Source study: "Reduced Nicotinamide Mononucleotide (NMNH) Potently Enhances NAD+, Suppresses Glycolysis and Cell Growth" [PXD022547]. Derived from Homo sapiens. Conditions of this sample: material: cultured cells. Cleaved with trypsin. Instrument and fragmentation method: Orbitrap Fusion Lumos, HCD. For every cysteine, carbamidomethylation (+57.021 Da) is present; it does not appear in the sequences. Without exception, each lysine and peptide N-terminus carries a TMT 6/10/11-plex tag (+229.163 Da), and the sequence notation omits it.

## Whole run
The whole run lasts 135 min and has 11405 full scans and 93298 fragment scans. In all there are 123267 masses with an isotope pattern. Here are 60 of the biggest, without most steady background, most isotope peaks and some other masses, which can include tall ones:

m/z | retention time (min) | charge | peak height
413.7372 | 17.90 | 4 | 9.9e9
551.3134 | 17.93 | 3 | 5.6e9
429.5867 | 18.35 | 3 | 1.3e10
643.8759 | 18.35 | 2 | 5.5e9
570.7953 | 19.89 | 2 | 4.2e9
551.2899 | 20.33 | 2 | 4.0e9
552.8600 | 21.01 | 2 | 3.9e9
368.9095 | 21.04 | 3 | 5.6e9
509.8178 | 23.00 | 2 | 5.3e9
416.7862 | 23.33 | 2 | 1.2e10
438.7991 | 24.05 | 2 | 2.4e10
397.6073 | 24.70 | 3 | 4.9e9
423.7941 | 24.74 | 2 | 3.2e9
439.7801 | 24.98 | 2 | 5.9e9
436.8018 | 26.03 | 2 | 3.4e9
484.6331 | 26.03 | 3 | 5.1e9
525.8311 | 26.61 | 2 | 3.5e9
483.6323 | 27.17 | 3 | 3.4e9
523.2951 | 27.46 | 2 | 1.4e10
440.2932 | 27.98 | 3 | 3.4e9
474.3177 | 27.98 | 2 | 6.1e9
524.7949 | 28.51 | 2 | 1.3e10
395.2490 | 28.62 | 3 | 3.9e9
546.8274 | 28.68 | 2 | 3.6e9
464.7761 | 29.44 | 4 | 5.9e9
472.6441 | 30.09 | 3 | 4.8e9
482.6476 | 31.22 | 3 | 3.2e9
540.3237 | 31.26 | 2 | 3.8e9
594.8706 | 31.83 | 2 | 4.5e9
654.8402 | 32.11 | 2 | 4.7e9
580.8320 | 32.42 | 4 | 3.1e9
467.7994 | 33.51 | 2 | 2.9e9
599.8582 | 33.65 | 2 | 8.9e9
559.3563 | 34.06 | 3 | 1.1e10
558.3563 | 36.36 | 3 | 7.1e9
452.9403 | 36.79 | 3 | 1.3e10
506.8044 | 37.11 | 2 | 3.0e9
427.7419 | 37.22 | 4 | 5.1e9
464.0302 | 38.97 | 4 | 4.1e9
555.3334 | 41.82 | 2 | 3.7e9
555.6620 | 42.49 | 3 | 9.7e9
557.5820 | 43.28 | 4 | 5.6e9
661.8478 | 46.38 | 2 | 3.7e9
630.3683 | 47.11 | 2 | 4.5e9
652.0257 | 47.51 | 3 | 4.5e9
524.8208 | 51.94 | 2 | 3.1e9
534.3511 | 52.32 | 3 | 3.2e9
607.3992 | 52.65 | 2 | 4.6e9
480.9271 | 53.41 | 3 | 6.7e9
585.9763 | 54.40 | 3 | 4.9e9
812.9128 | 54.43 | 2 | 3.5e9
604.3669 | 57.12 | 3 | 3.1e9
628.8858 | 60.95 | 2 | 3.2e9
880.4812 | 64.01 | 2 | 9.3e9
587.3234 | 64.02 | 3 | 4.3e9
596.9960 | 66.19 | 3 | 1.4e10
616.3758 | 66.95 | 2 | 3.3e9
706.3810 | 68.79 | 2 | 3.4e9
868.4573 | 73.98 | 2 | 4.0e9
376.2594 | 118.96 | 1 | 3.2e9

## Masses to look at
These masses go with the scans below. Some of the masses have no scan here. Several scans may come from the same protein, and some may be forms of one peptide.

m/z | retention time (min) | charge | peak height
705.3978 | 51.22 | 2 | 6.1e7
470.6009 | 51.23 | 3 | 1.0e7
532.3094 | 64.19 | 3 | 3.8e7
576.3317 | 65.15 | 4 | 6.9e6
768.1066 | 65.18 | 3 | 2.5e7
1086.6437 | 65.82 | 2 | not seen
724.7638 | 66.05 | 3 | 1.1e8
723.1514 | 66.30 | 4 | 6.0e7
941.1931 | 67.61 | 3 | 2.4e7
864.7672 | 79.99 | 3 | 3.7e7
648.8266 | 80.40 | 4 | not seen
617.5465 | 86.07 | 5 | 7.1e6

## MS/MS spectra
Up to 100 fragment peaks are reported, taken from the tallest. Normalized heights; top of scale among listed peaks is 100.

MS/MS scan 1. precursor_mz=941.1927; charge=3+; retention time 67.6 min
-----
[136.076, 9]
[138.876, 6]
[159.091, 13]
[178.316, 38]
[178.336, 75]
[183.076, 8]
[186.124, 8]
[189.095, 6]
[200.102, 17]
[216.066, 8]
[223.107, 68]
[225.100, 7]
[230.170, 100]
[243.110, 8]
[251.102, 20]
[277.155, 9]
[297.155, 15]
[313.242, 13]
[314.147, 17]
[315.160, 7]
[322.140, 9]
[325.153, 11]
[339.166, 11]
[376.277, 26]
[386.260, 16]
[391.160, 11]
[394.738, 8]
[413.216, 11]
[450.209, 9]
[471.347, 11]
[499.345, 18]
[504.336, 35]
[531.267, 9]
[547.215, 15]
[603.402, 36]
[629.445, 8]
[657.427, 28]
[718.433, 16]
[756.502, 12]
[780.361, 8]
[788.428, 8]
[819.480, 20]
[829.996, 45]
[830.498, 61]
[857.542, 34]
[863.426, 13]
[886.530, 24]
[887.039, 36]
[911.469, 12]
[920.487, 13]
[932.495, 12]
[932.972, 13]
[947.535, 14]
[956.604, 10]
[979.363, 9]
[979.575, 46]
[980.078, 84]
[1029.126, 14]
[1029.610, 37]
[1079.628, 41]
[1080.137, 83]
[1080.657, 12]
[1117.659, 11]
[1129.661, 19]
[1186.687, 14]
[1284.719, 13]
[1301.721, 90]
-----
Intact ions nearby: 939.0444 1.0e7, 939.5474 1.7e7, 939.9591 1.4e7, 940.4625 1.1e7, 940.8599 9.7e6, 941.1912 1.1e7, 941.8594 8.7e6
Proposed peptide: unassigned

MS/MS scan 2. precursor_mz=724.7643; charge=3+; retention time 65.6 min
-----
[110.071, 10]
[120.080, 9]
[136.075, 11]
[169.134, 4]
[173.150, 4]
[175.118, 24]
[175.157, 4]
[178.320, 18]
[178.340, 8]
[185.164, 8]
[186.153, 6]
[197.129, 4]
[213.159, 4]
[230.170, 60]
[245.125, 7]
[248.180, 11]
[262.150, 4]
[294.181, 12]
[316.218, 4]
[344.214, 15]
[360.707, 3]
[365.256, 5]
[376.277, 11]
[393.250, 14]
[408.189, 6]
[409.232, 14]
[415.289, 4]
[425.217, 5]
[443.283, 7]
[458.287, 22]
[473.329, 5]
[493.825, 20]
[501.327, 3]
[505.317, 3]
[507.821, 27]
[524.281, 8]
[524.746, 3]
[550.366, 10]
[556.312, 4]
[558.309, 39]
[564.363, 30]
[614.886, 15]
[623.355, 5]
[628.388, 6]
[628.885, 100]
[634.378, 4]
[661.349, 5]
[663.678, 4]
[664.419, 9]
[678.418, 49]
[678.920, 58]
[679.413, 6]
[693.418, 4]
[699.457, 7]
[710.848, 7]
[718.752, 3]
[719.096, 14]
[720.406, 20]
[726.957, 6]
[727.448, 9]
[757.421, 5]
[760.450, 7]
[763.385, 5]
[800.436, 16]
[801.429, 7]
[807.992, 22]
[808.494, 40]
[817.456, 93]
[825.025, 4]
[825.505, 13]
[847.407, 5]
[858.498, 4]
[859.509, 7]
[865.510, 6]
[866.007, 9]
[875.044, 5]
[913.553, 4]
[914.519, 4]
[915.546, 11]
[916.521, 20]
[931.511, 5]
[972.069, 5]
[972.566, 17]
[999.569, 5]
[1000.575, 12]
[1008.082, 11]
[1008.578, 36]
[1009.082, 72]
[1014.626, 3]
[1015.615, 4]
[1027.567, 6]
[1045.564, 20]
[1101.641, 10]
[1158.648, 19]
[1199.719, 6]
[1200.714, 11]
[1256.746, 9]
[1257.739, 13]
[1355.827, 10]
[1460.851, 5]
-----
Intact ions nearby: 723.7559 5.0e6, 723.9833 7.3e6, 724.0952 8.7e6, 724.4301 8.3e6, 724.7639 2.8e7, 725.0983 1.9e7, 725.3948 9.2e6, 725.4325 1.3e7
Proposed peptide: NVDKVLEVPPVVYSR - high, 99%
Fragment ions: 175.118 y1, 262.150 y2, 425.217 y3, 524.281 y4, 623.355 y5, 720.406 y6, 360.707 y6^2, 817.456 y7, 409.232 y7^2, 916.521 y8, 1045.564 y9, 1158.648 y10, 1257.739 y11, 807.992 y12^2, 865.510 y13^2, 344.214 b1, 443.283 b2, 558.309 b3, 458.287 b4^2, 1014.626 b5, 507.821 b5^2, 564.363 b6^2, 1256.746 b7, 628.885 b7^2, 1355.827 b8, 678.418 b8^2, 726.957 b9^2, 245.125 y2-NH3, 408.189 y3-NH3, 800.436 y7-NH3, 1027.567 y9-H2O, 316.218 a1, 415.289 a2, 718.752 prec-H2O^3, 719.096 prec-NH3^3, 169.134 int. VP-CO, 185.164 int. VL-CO, 197.129 int. VP, 213.159 int. VL, 294.181 int. VPP, 393.250 int. VPPV, 556.312 int. PPVVY, 699.457 int. KVLE, 136.075 imm(Y), 230.170 intact tag, 678.920 b8^2 isotope, 808.494 y12^2 isotope, 866.007 y13^2 isotope

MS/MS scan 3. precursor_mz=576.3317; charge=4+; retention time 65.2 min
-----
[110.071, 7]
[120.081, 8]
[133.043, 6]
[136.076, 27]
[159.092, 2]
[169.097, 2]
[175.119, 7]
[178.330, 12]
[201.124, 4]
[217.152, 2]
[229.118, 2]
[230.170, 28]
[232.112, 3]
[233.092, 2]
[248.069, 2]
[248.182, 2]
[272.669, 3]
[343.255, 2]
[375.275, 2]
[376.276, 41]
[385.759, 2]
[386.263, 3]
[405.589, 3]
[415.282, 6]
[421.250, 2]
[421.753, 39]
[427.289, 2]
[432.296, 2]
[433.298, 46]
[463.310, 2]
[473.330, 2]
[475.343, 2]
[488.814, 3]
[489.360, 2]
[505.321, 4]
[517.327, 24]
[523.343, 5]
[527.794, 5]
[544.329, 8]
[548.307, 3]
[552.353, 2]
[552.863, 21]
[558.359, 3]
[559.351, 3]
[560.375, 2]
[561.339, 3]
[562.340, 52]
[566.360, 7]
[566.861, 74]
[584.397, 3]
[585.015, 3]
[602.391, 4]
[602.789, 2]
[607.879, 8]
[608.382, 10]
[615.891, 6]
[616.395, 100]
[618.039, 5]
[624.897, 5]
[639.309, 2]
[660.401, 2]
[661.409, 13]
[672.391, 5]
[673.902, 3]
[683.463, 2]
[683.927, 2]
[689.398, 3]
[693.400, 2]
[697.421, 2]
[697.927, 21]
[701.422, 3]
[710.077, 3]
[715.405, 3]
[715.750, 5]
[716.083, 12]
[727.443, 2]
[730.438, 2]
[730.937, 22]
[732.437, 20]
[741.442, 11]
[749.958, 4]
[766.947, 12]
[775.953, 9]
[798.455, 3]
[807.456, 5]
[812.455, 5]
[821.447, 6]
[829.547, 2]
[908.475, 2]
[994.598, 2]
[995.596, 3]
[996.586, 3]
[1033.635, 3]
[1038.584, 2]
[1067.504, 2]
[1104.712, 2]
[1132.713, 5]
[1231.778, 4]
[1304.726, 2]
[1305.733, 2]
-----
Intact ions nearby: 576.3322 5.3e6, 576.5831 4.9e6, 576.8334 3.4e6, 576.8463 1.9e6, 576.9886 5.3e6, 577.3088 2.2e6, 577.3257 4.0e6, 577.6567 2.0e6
Proposed peptide: KIEFGVVYSCVEGK - high, 99%
Fragment ions: 376.276 y1, 433.298 y2, 217.152 y2^2, 562.340 y3, 661.409 y4, 821.447 y5, 908.475 y6, 829.547 b3, 415.282 b3^2, 488.814 b4^2, 517.327 b5^2, 1132.713 b6, 566.861 b6^2, 1231.778 b7, 616.395 b7^2, 697.927 b8^2, 741.442 b9^2, 544.329 y3-H2O, 272.669 y3-H2O^2, 607.879 b7-NH3^2, 732.437 b9-H2O^2, 812.455 b10-H2O^2, 201.124 int. VE-CO, 229.118 int. VE, 248.069 int. SC, 120.081 imm(F), 133.043 imm(C(cam)), 136.076 imm(Y), 230.170 intact tag, 608.382 b7-NH3^2 isotope

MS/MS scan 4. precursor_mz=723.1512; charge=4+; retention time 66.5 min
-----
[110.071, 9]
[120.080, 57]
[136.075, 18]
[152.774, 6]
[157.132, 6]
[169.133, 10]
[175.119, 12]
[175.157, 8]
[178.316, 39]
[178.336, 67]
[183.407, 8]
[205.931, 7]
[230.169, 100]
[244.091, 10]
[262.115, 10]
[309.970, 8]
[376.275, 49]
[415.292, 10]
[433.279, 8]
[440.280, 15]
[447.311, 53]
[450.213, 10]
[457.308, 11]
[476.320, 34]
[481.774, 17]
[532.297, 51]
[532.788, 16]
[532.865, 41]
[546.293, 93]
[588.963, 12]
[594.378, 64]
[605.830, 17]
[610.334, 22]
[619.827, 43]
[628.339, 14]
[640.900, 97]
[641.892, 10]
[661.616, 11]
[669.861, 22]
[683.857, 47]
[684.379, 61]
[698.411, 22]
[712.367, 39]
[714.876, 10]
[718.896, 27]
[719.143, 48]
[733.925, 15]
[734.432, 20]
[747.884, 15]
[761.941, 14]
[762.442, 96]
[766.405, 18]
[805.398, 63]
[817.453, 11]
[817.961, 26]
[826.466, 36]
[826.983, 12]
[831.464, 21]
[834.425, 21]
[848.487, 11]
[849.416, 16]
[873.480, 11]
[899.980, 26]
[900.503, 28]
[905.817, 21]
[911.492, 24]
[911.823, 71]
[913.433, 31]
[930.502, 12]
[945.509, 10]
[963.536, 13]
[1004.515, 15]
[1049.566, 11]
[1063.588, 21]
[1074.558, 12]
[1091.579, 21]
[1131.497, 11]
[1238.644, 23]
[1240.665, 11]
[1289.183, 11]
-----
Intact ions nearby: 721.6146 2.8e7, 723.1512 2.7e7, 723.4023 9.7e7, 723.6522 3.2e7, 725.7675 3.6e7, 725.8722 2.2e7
Proposed peptide: ARPFFNEFQGADSEIKFAK - high, 99%
Fragment ions: 376.275 y1, 447.311 y2, 594.378 y3, 476.320 y4^2, 532.865 y5^2, 640.900 y7^2, 698.411 y8^2, 733.925 y9^2, 762.442 y10^2, 826.466 y11^2, 457.308 b2, 848.487 b5, 481.774 b6^2, 1091.579 b7, 546.293 b7^2, 1238.644 b8, 619.827 b8^2, 683.857 b9^2, 712.367 b10^2, 747.884 b11^2, 805.398 b12^2, 913.433 b14^2, 817.961 y11-NH3^2, 440.280 b2-NH3, 831.464 b5-NH3, 945.509 b6-NH3, 1074.558 b7-NH3, 1063.588 a7, 718.896 prec-NH3^4, 244.091 int. NE, 262.115 int. FN, 120.080 imm(F), 230.169 intact tag, 719.143 prec-NH3^4 isotope, 734.432 y9^2 isotope

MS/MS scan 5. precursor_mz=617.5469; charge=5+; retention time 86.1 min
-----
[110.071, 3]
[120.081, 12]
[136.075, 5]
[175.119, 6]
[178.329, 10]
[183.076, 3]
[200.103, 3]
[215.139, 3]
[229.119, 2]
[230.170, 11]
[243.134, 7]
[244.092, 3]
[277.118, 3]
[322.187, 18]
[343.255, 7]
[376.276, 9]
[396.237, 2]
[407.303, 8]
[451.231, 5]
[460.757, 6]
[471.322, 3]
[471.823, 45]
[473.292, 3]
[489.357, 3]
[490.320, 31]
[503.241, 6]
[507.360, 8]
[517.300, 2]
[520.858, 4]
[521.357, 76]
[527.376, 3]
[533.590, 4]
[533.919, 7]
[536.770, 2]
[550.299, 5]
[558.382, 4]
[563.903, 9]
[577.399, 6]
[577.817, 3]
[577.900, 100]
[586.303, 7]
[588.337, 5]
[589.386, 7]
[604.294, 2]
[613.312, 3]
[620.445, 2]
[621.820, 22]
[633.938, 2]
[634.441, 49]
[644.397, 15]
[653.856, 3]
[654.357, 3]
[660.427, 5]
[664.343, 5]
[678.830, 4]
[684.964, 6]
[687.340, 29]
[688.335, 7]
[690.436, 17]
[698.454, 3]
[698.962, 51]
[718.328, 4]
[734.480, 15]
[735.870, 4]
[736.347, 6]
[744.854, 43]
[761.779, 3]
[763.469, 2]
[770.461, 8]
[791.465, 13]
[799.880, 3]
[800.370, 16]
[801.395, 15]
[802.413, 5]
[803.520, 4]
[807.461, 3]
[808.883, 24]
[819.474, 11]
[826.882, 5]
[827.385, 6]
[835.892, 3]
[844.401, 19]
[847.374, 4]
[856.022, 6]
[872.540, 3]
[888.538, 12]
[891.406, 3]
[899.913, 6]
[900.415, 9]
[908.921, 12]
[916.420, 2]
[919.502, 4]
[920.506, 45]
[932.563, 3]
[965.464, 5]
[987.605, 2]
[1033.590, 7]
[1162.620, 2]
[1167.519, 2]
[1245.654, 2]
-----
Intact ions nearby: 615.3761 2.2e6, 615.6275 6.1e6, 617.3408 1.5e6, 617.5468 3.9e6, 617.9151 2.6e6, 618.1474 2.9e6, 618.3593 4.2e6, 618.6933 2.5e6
Proposed peptide: IIKEVLLEAQDMAVRDHNVEFR - high, 99%
Fragment ions: 175.119 y1, 322.187 y2, 451.231 y3, 550.299 y4, 664.343 y5, 801.395 y6, 916.420 y7, 536.770 y8^2, 586.303 y9^2, 621.820 y10^2, 687.340 y11^2, 744.854 y12^2, 808.883 y13^2, 844.401 y14^2, 908.921 y15^2, 965.464 y16^2, 343.255 b1, 407.303 b3^2, 471.823 b4^2, 521.357 b5^2, 577.900 b6^2, 634.441 b7^2, 698.962 b8^2, 734.480 b9^2, 856.022 b11^2, 761.779 b16^3, 807.461 b17^3, 613.312 y10-NH3^2, 678.830 y11-NH3^2, 736.347 y12-NH3^2, 799.880 y13-H2O^2, 800.370 y13-NH3^2, 835.892 y14-NH3^2, 899.913 y15-H2O^2, 900.415 y15-NH3^2, 200.103 int. AQ, 215.139 int. LE-CO, 229.119 int. EV, 243.134 int. LE, 244.092 int. QD, 277.118 int. EF, 110.071 imm(H), 120.081 imm(F), 230.170 intact tag

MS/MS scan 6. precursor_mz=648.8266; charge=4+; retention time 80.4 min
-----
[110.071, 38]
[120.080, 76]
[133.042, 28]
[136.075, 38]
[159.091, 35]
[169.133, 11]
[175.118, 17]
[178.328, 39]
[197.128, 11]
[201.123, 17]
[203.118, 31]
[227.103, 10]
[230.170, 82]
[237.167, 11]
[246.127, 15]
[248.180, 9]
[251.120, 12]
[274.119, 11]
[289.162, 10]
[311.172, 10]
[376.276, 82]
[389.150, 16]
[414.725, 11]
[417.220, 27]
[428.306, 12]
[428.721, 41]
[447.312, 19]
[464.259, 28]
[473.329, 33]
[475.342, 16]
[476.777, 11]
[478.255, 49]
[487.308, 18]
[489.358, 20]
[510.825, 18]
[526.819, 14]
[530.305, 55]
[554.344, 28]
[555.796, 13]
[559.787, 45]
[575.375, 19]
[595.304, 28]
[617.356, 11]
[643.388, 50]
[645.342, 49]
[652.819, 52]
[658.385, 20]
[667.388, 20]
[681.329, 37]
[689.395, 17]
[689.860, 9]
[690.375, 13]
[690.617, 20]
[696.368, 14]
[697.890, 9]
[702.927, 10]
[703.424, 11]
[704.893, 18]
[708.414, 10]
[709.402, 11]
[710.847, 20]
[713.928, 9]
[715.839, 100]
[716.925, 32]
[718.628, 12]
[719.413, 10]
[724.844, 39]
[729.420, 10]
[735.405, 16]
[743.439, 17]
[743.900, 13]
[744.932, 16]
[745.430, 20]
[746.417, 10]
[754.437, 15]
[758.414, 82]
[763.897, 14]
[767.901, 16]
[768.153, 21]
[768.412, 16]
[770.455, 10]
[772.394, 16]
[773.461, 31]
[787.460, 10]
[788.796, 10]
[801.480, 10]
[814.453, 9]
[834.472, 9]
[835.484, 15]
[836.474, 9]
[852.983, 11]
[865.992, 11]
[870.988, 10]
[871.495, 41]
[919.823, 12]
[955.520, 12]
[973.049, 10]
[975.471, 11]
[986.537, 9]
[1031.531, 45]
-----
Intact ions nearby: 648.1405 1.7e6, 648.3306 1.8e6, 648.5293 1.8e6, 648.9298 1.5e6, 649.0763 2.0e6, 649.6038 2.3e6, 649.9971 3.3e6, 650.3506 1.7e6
Proposed peptide: MFHPNVYADGSICLDILQNR - high, 99%
Fragment ions: 175.118 y1, 289.162 y2, 417.220 y3, 530.305 y4, 643.388 y5, 758.414 y6, 871.495 y7, 1031.531 y8, 645.342 b3, 428.721 b5^2, 478.255 b6^2, 559.787 b7^2, 595.304 b8^2, 652.819 b9^2, 681.329 b10^2, 724.844 b11^2, 715.839 b11-H2O^2, 201.123 int. SI, 246.127 int. IC-CO, 274.119 int. IC, 311.172 int. PNV, 389.150 int. CLD, 110.071 imm(H), 120.080 imm(F), 133.042 imm(C(cam)), 136.075 imm(Y), 230.170 intact tag

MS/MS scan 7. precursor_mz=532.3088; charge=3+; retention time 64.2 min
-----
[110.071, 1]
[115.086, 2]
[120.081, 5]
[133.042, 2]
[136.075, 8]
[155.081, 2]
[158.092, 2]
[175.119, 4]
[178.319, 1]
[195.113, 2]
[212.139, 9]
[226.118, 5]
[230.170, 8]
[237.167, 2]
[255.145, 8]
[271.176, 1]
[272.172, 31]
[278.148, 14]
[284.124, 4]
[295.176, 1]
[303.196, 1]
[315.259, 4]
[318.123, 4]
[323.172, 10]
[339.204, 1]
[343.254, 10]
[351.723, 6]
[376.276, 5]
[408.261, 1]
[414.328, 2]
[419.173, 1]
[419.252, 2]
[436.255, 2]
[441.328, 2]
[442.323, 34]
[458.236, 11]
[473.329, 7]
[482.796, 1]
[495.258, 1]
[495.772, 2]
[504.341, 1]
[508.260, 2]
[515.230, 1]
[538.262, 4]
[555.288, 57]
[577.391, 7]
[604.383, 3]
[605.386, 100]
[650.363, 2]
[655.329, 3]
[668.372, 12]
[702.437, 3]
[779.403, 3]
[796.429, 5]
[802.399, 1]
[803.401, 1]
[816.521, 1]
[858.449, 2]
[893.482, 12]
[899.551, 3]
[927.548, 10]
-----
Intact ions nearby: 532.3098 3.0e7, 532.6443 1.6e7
Proposed peptide: IVYPPQLPGEPR - high, 99%
Fragment ions: 175.119 y1, 272.172 y2, 458.236 y4, 555.288 y5, 278.148 y5^2, 668.372 y6, 796.429 y7, 893.482 y8, 495.772 y9^2, 343.254 b1, 442.323 b2, 605.386 b3, 702.437 b4, 927.548 b6, 158.092 y1-NH3, 255.145 y2-NH3, 538.262 y5-NH3, 650.363 y6-H2O, 779.403 y7-NH3, 315.259 a1, 414.328 a2, 577.391 a3, 899.551 a6, 155.081 int. PG, 195.113 int. PP, 226.118 int. PQ, 284.124 int. PGE, 323.172 int. PPQ, 339.204 int. PQL, 436.255 int. PPQL, 136.075 imm(Y), 230.170 intact tag

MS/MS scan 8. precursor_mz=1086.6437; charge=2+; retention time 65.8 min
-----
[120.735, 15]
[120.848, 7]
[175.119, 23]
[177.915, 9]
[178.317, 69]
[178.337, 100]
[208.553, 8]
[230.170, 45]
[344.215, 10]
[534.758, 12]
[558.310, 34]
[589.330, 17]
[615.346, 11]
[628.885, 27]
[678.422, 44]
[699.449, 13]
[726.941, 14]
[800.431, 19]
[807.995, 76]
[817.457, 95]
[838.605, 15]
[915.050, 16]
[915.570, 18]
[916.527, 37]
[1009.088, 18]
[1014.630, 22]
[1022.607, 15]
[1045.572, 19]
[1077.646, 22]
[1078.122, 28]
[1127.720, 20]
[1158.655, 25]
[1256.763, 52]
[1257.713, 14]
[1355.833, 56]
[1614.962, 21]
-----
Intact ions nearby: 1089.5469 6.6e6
The same neutral mass as scan 2, at another charge and at about the same time. The peaks in common include scan 2's b9^2, y1, y7, y8, y9, y10, y11 and y12^2.
Proposed peptide: NVDKVLEVPPVVYSR - high, 99%
Fragment ions: 175.119 y1, 817.457 y7, 916.527 y8, 1045.572 y9, 1158.655 y10, 1257.713 y11, 1614.962 y12, 807.995 y12^2, 915.050 y14^2, 344.215 b1, 558.310 b3, 915.570 b4, 1014.630 b5, 1127.720 b6, 1256.763 b7, 628.885 b7^2, 1355.833 b8, 678.422 b8^2, 726.941 b9^2, 800.431 y7-NH3, 1077.646 prec-H2O^2, 1078.122 prec-NH3^2, 230.170 intact tag

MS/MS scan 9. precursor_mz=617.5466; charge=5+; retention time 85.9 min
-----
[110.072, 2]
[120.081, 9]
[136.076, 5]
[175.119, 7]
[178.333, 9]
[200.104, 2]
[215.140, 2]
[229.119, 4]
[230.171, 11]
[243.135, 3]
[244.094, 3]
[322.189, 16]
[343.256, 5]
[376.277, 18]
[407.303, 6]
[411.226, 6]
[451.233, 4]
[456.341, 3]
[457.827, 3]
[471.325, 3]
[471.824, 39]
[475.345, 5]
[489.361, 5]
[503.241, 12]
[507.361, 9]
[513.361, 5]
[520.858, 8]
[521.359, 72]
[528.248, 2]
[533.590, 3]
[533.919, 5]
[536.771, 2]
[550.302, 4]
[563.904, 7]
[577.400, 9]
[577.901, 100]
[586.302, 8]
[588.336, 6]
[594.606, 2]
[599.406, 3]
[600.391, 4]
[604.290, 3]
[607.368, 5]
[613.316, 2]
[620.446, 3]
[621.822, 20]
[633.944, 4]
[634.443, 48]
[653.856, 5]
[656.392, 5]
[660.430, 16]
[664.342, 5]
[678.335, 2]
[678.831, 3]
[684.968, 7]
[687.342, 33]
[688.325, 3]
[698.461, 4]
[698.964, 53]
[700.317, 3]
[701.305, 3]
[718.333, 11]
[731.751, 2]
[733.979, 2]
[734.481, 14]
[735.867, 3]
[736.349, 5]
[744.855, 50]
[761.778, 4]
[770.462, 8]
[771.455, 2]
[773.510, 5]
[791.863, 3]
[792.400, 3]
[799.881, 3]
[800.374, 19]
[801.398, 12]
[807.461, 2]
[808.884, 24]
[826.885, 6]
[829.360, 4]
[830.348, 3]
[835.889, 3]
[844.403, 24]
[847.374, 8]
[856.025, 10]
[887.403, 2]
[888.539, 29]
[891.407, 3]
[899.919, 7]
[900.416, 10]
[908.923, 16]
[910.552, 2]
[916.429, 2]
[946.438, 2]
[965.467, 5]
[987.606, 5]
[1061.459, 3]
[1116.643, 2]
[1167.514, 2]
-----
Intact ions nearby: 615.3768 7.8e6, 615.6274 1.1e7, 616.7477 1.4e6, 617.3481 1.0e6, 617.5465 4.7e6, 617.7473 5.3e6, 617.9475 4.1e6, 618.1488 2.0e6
Same precursor as scan 5 and at about the same time. Recurring here: that scan's y9^2, y10^2, y11^2, y12^2, y13^2, y14^2, y15^2 and y16^2.
Proposed peptide: IIKEVLLEAQDMAVRDHNVEFR - high, 99%
Fragment ions: 175.119 y1, 322.189 y2, 451.233 y3, 550.302 y4, 664.342 y5, 801.398 y6, 916.429 y7, 536.771 y8^2, 586.302 y9^2, 621.822 y10^2, 687.342 y11^2, 744.855 y12^2, 808.884 y13^2, 844.403 y14^2, 908.923 y15^2, 965.467 y16^2, 343.256 b1, 456.341 b2, 407.303 b3^2, 471.824 b4^2, 521.359 b5^2, 577.901 b6^2, 634.443 b7^2, 698.964 b8^2, 734.481 b9^2, 856.025 b11^2, 761.778 b16^3, 807.461 b17^3, 678.335 y11-H2O^2, 678.831 y11-NH3^2, 736.349 y12-NH3^2, 799.881 y13-H2O^2, 800.374 y13-NH3^2, 835.889 y14-NH3^2, 899.919 y15-H2O^2, 900.416 y15-NH3^2, 200.104 int. AQ, 215.140 int. LE-CO, 229.119 int. EV, 243.135 int. LE, 244.094 int. QD, 600.391 int. IKE, 110.072 imm(H), 120.081 imm(F), 230.171 intact tag

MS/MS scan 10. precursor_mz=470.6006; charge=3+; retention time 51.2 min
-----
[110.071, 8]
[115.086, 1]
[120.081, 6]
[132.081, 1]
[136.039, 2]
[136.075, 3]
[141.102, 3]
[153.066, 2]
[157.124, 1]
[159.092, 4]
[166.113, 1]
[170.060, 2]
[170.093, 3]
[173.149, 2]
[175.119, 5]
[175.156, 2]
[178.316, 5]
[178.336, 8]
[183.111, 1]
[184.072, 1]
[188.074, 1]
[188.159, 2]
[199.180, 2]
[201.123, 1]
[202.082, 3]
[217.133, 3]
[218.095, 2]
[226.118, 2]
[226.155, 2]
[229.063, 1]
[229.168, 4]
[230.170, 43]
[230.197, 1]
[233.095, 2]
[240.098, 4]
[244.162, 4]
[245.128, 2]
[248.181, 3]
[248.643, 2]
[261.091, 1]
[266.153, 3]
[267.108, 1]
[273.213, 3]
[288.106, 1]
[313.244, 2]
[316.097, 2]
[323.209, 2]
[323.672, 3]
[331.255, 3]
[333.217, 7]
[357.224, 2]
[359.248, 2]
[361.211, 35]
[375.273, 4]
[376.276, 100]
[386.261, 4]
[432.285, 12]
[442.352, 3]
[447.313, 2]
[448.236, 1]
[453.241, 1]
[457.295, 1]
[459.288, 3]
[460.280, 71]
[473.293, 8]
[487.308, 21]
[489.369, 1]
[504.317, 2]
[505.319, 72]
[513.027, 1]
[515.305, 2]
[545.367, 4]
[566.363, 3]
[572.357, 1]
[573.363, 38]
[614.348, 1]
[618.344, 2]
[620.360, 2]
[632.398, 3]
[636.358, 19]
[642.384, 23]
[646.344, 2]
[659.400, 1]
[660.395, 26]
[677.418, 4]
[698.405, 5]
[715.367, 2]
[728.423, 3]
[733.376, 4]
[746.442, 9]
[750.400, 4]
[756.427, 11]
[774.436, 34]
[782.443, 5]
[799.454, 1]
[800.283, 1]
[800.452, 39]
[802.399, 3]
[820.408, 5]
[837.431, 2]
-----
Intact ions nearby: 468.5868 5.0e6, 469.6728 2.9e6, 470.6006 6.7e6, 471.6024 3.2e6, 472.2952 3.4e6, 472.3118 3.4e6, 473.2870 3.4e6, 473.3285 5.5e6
Proposed peptide: MVLSNMEK - high, 99%
Fragment ions: 376.276 y1, 505.319 y2, 636.358 y3, 750.400 y4, 837.431 y5, 361.211 b1, 460.280 b2, 573.363 b3, 660.395 b4, 774.436 b5, 359.248 y1-NH3, 487.308 y2-H2O, 618.344 y3-H2O, 733.376 y4-NH3, 820.408 y5-NH3, 642.384 b4-H2O, 756.427 b5-H2O, 333.217 a1, 432.285 a2, 545.367 a3, 632.398 a4, 746.442 a5, 183.111 int. LS-H2O, 184.072 int. SN-H2O, 201.123 int. LS, 202.082 int. SN, 233.095 int. ME-CO, 261.091 int. ME, 230.170 intact tag

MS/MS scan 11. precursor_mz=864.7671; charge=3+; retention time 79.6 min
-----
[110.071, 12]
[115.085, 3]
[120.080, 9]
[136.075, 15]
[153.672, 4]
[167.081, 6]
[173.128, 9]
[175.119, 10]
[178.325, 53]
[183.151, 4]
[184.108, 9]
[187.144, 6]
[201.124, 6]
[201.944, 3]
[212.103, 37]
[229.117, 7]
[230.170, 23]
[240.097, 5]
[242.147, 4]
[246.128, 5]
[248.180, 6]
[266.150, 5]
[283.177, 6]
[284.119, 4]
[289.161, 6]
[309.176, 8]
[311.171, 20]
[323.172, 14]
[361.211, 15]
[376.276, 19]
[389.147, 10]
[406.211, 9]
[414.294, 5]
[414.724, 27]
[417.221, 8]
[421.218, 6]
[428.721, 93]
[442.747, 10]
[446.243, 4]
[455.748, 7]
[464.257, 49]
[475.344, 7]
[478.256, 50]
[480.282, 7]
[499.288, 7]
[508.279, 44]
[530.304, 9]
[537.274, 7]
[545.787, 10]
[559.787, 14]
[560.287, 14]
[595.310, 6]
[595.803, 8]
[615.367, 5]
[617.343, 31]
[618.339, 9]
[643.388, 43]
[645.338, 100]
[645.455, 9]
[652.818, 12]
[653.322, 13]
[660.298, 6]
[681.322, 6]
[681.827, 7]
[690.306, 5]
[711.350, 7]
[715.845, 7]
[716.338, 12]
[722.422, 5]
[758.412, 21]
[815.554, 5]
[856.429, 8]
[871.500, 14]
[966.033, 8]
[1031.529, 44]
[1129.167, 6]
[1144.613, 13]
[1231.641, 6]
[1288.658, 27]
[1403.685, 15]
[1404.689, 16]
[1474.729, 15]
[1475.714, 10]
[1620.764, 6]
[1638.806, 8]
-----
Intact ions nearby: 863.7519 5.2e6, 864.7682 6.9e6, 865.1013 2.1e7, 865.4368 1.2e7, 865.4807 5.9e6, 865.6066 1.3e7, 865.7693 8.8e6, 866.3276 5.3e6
The same neutral mass as scan 6, in a different charge state. The peaks in common include scan 6's y1, y2, y3, y4, y5, y6, y7 and y8.
Proposed peptide: MFHPNVYADGSICLDILQNR - high, 99%
Fragment ions: 175.119 y1, 289.161 y2, 417.221 y3, 530.304 y4, 643.388 y5, 758.412 y6, 871.500 y7, 1031.529 y8, 1144.613 y9, 1231.641 y10, 1288.658 y11, 1403.685 y12, 1474.729 y13, 361.211 b1, 508.279 b2, 645.338 b3, 323.172 b3^2, 856.429 b5, 428.721 b5^2, 478.256 b6^2, 559.787 b7^2, 595.310 b8^2, 652.818 b9^2, 681.322 b10^2, 1620.764 y14-NH3, 715.845 b11-H2O^2, 716.338 b11-NH3^2, 480.282 a2, 617.343 a3, 173.128 int. SI-CO, 184.108 int. PN-CO, 201.124 int. SI, 212.103 int. PN, 229.117 int. LD, 242.147 int. LQ, 311.171 int. PNV, 389.147 int. CLD, 660.298 int. PNVYAD, 110.071 imm(H), 120.080 imm(F), 136.075 imm(Y), 230.170 intact tag, 560.287 b7^2 isotope, 653.322 b9^2 isotope, 681.827 b10^2 isotope, 1404.689 y12 isotope

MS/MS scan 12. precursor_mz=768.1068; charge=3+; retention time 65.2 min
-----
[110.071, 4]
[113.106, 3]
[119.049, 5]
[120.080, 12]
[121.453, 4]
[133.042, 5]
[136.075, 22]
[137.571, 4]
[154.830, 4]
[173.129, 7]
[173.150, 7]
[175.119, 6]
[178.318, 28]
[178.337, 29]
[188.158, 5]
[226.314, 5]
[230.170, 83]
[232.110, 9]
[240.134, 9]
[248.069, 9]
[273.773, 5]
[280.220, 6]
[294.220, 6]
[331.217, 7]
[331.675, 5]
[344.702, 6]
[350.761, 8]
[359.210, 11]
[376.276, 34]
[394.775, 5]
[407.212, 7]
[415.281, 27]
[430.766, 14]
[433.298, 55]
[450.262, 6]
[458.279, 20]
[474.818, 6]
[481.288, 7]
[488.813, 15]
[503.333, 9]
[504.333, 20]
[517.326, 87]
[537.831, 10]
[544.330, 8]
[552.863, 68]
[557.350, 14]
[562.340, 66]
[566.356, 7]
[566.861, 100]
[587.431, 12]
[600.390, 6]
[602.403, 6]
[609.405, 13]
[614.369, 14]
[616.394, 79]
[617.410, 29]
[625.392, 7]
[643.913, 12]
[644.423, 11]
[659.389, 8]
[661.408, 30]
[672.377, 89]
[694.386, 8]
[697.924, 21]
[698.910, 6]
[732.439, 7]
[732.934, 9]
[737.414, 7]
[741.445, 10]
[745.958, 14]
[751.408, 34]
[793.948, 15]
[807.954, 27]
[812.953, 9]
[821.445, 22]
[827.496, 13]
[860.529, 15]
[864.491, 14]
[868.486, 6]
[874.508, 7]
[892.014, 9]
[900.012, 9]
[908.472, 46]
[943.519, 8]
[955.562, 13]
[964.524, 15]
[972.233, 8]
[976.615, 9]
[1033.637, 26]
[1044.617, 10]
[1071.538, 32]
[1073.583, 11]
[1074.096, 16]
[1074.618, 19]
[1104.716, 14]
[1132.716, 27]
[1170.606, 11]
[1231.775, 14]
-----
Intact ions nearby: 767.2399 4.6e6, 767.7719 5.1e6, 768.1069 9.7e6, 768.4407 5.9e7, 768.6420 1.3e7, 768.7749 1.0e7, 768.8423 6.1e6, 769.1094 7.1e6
Same neutral mass as scan 3, in a different charge state and at about the same time. The peaks in common include scan 3's b8^2, b9^2, y1, y2, y3, y4, y5 and y6.
Proposed peptide: KIEFGVVYSCVEGK - high, 99%
Fragment ions: 376.276 y1, 433.298 y2, 562.340 y3, 661.408 y4, 821.445 y5, 908.472 y6, 1071.538 y7, 1170.606 y8, 587.431 b1, 294.220 b1^2, 350.761 b2^2, 415.281 b3^2, 976.615 b4, 488.813 b4^2, 1033.637 b5, 517.326 b5^2, 1132.716 b6, 566.861 b6^2, 1231.775 b7, 616.394 b7^2, 697.924 b8^2, 741.445 b9^2, 544.330 y3-H2O, 732.439 b9-H2O^2, 732.934 b9-NH3^2, 812.953 b10-NH3^2, 1104.716 a6, 248.069 int. SC, 120.080 imm(F), 133.042 imm(C(cam)), 136.075 imm(Y), 230.170 intact tag

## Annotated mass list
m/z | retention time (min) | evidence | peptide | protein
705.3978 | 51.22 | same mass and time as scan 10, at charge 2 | MVLSNMEK | IMPA1
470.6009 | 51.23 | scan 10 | MVLSNMEK | IMPA1
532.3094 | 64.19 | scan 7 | IVYPPQLPGEPR | MRPL22
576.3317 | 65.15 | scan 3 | KIEFGVVYSCVEGK | IMPA1
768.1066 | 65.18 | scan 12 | KIEFGVVYSCVEGK | IMPA1
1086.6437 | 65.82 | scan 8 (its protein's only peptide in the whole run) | NVDKVLEVPPVVYSR | ACOT7 (rests on one peptide)
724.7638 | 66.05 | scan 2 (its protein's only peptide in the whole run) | NVDKVLEVPPVVYSR | ACOT7 (rests on one peptide)
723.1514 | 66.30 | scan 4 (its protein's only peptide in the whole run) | ARPFFNEFQGADSEIKFAK | ROBO1 (rests on one peptide)
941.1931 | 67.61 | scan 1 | unassigned | -
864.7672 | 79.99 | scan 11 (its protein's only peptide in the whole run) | MFHPNVYADGSICLDILQNR | UBE2B (or a close relative) (rests on one peptide)
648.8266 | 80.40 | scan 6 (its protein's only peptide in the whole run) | MFHPNVYADGSICLDILQNR | UBE2B (or a close relative) (rests on one peptide)
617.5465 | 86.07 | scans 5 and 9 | IIKEVLLEAQDMAVRDHNVEFR | MRPL22

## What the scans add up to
- Scans 3, 10 and 12: 2 peptides of Inositol monophosphatase 1 (IMPA1, P29218). These scans cover residues 116-129 and 174-181 of its 277 residues.
- Scans 5, 7 and 9: 2 peptides of Large ribosomal subunit protein uL22m (MRPL22, Q9NWU5). These scans cover residues 51-62 and 110-131 of its 206 residues.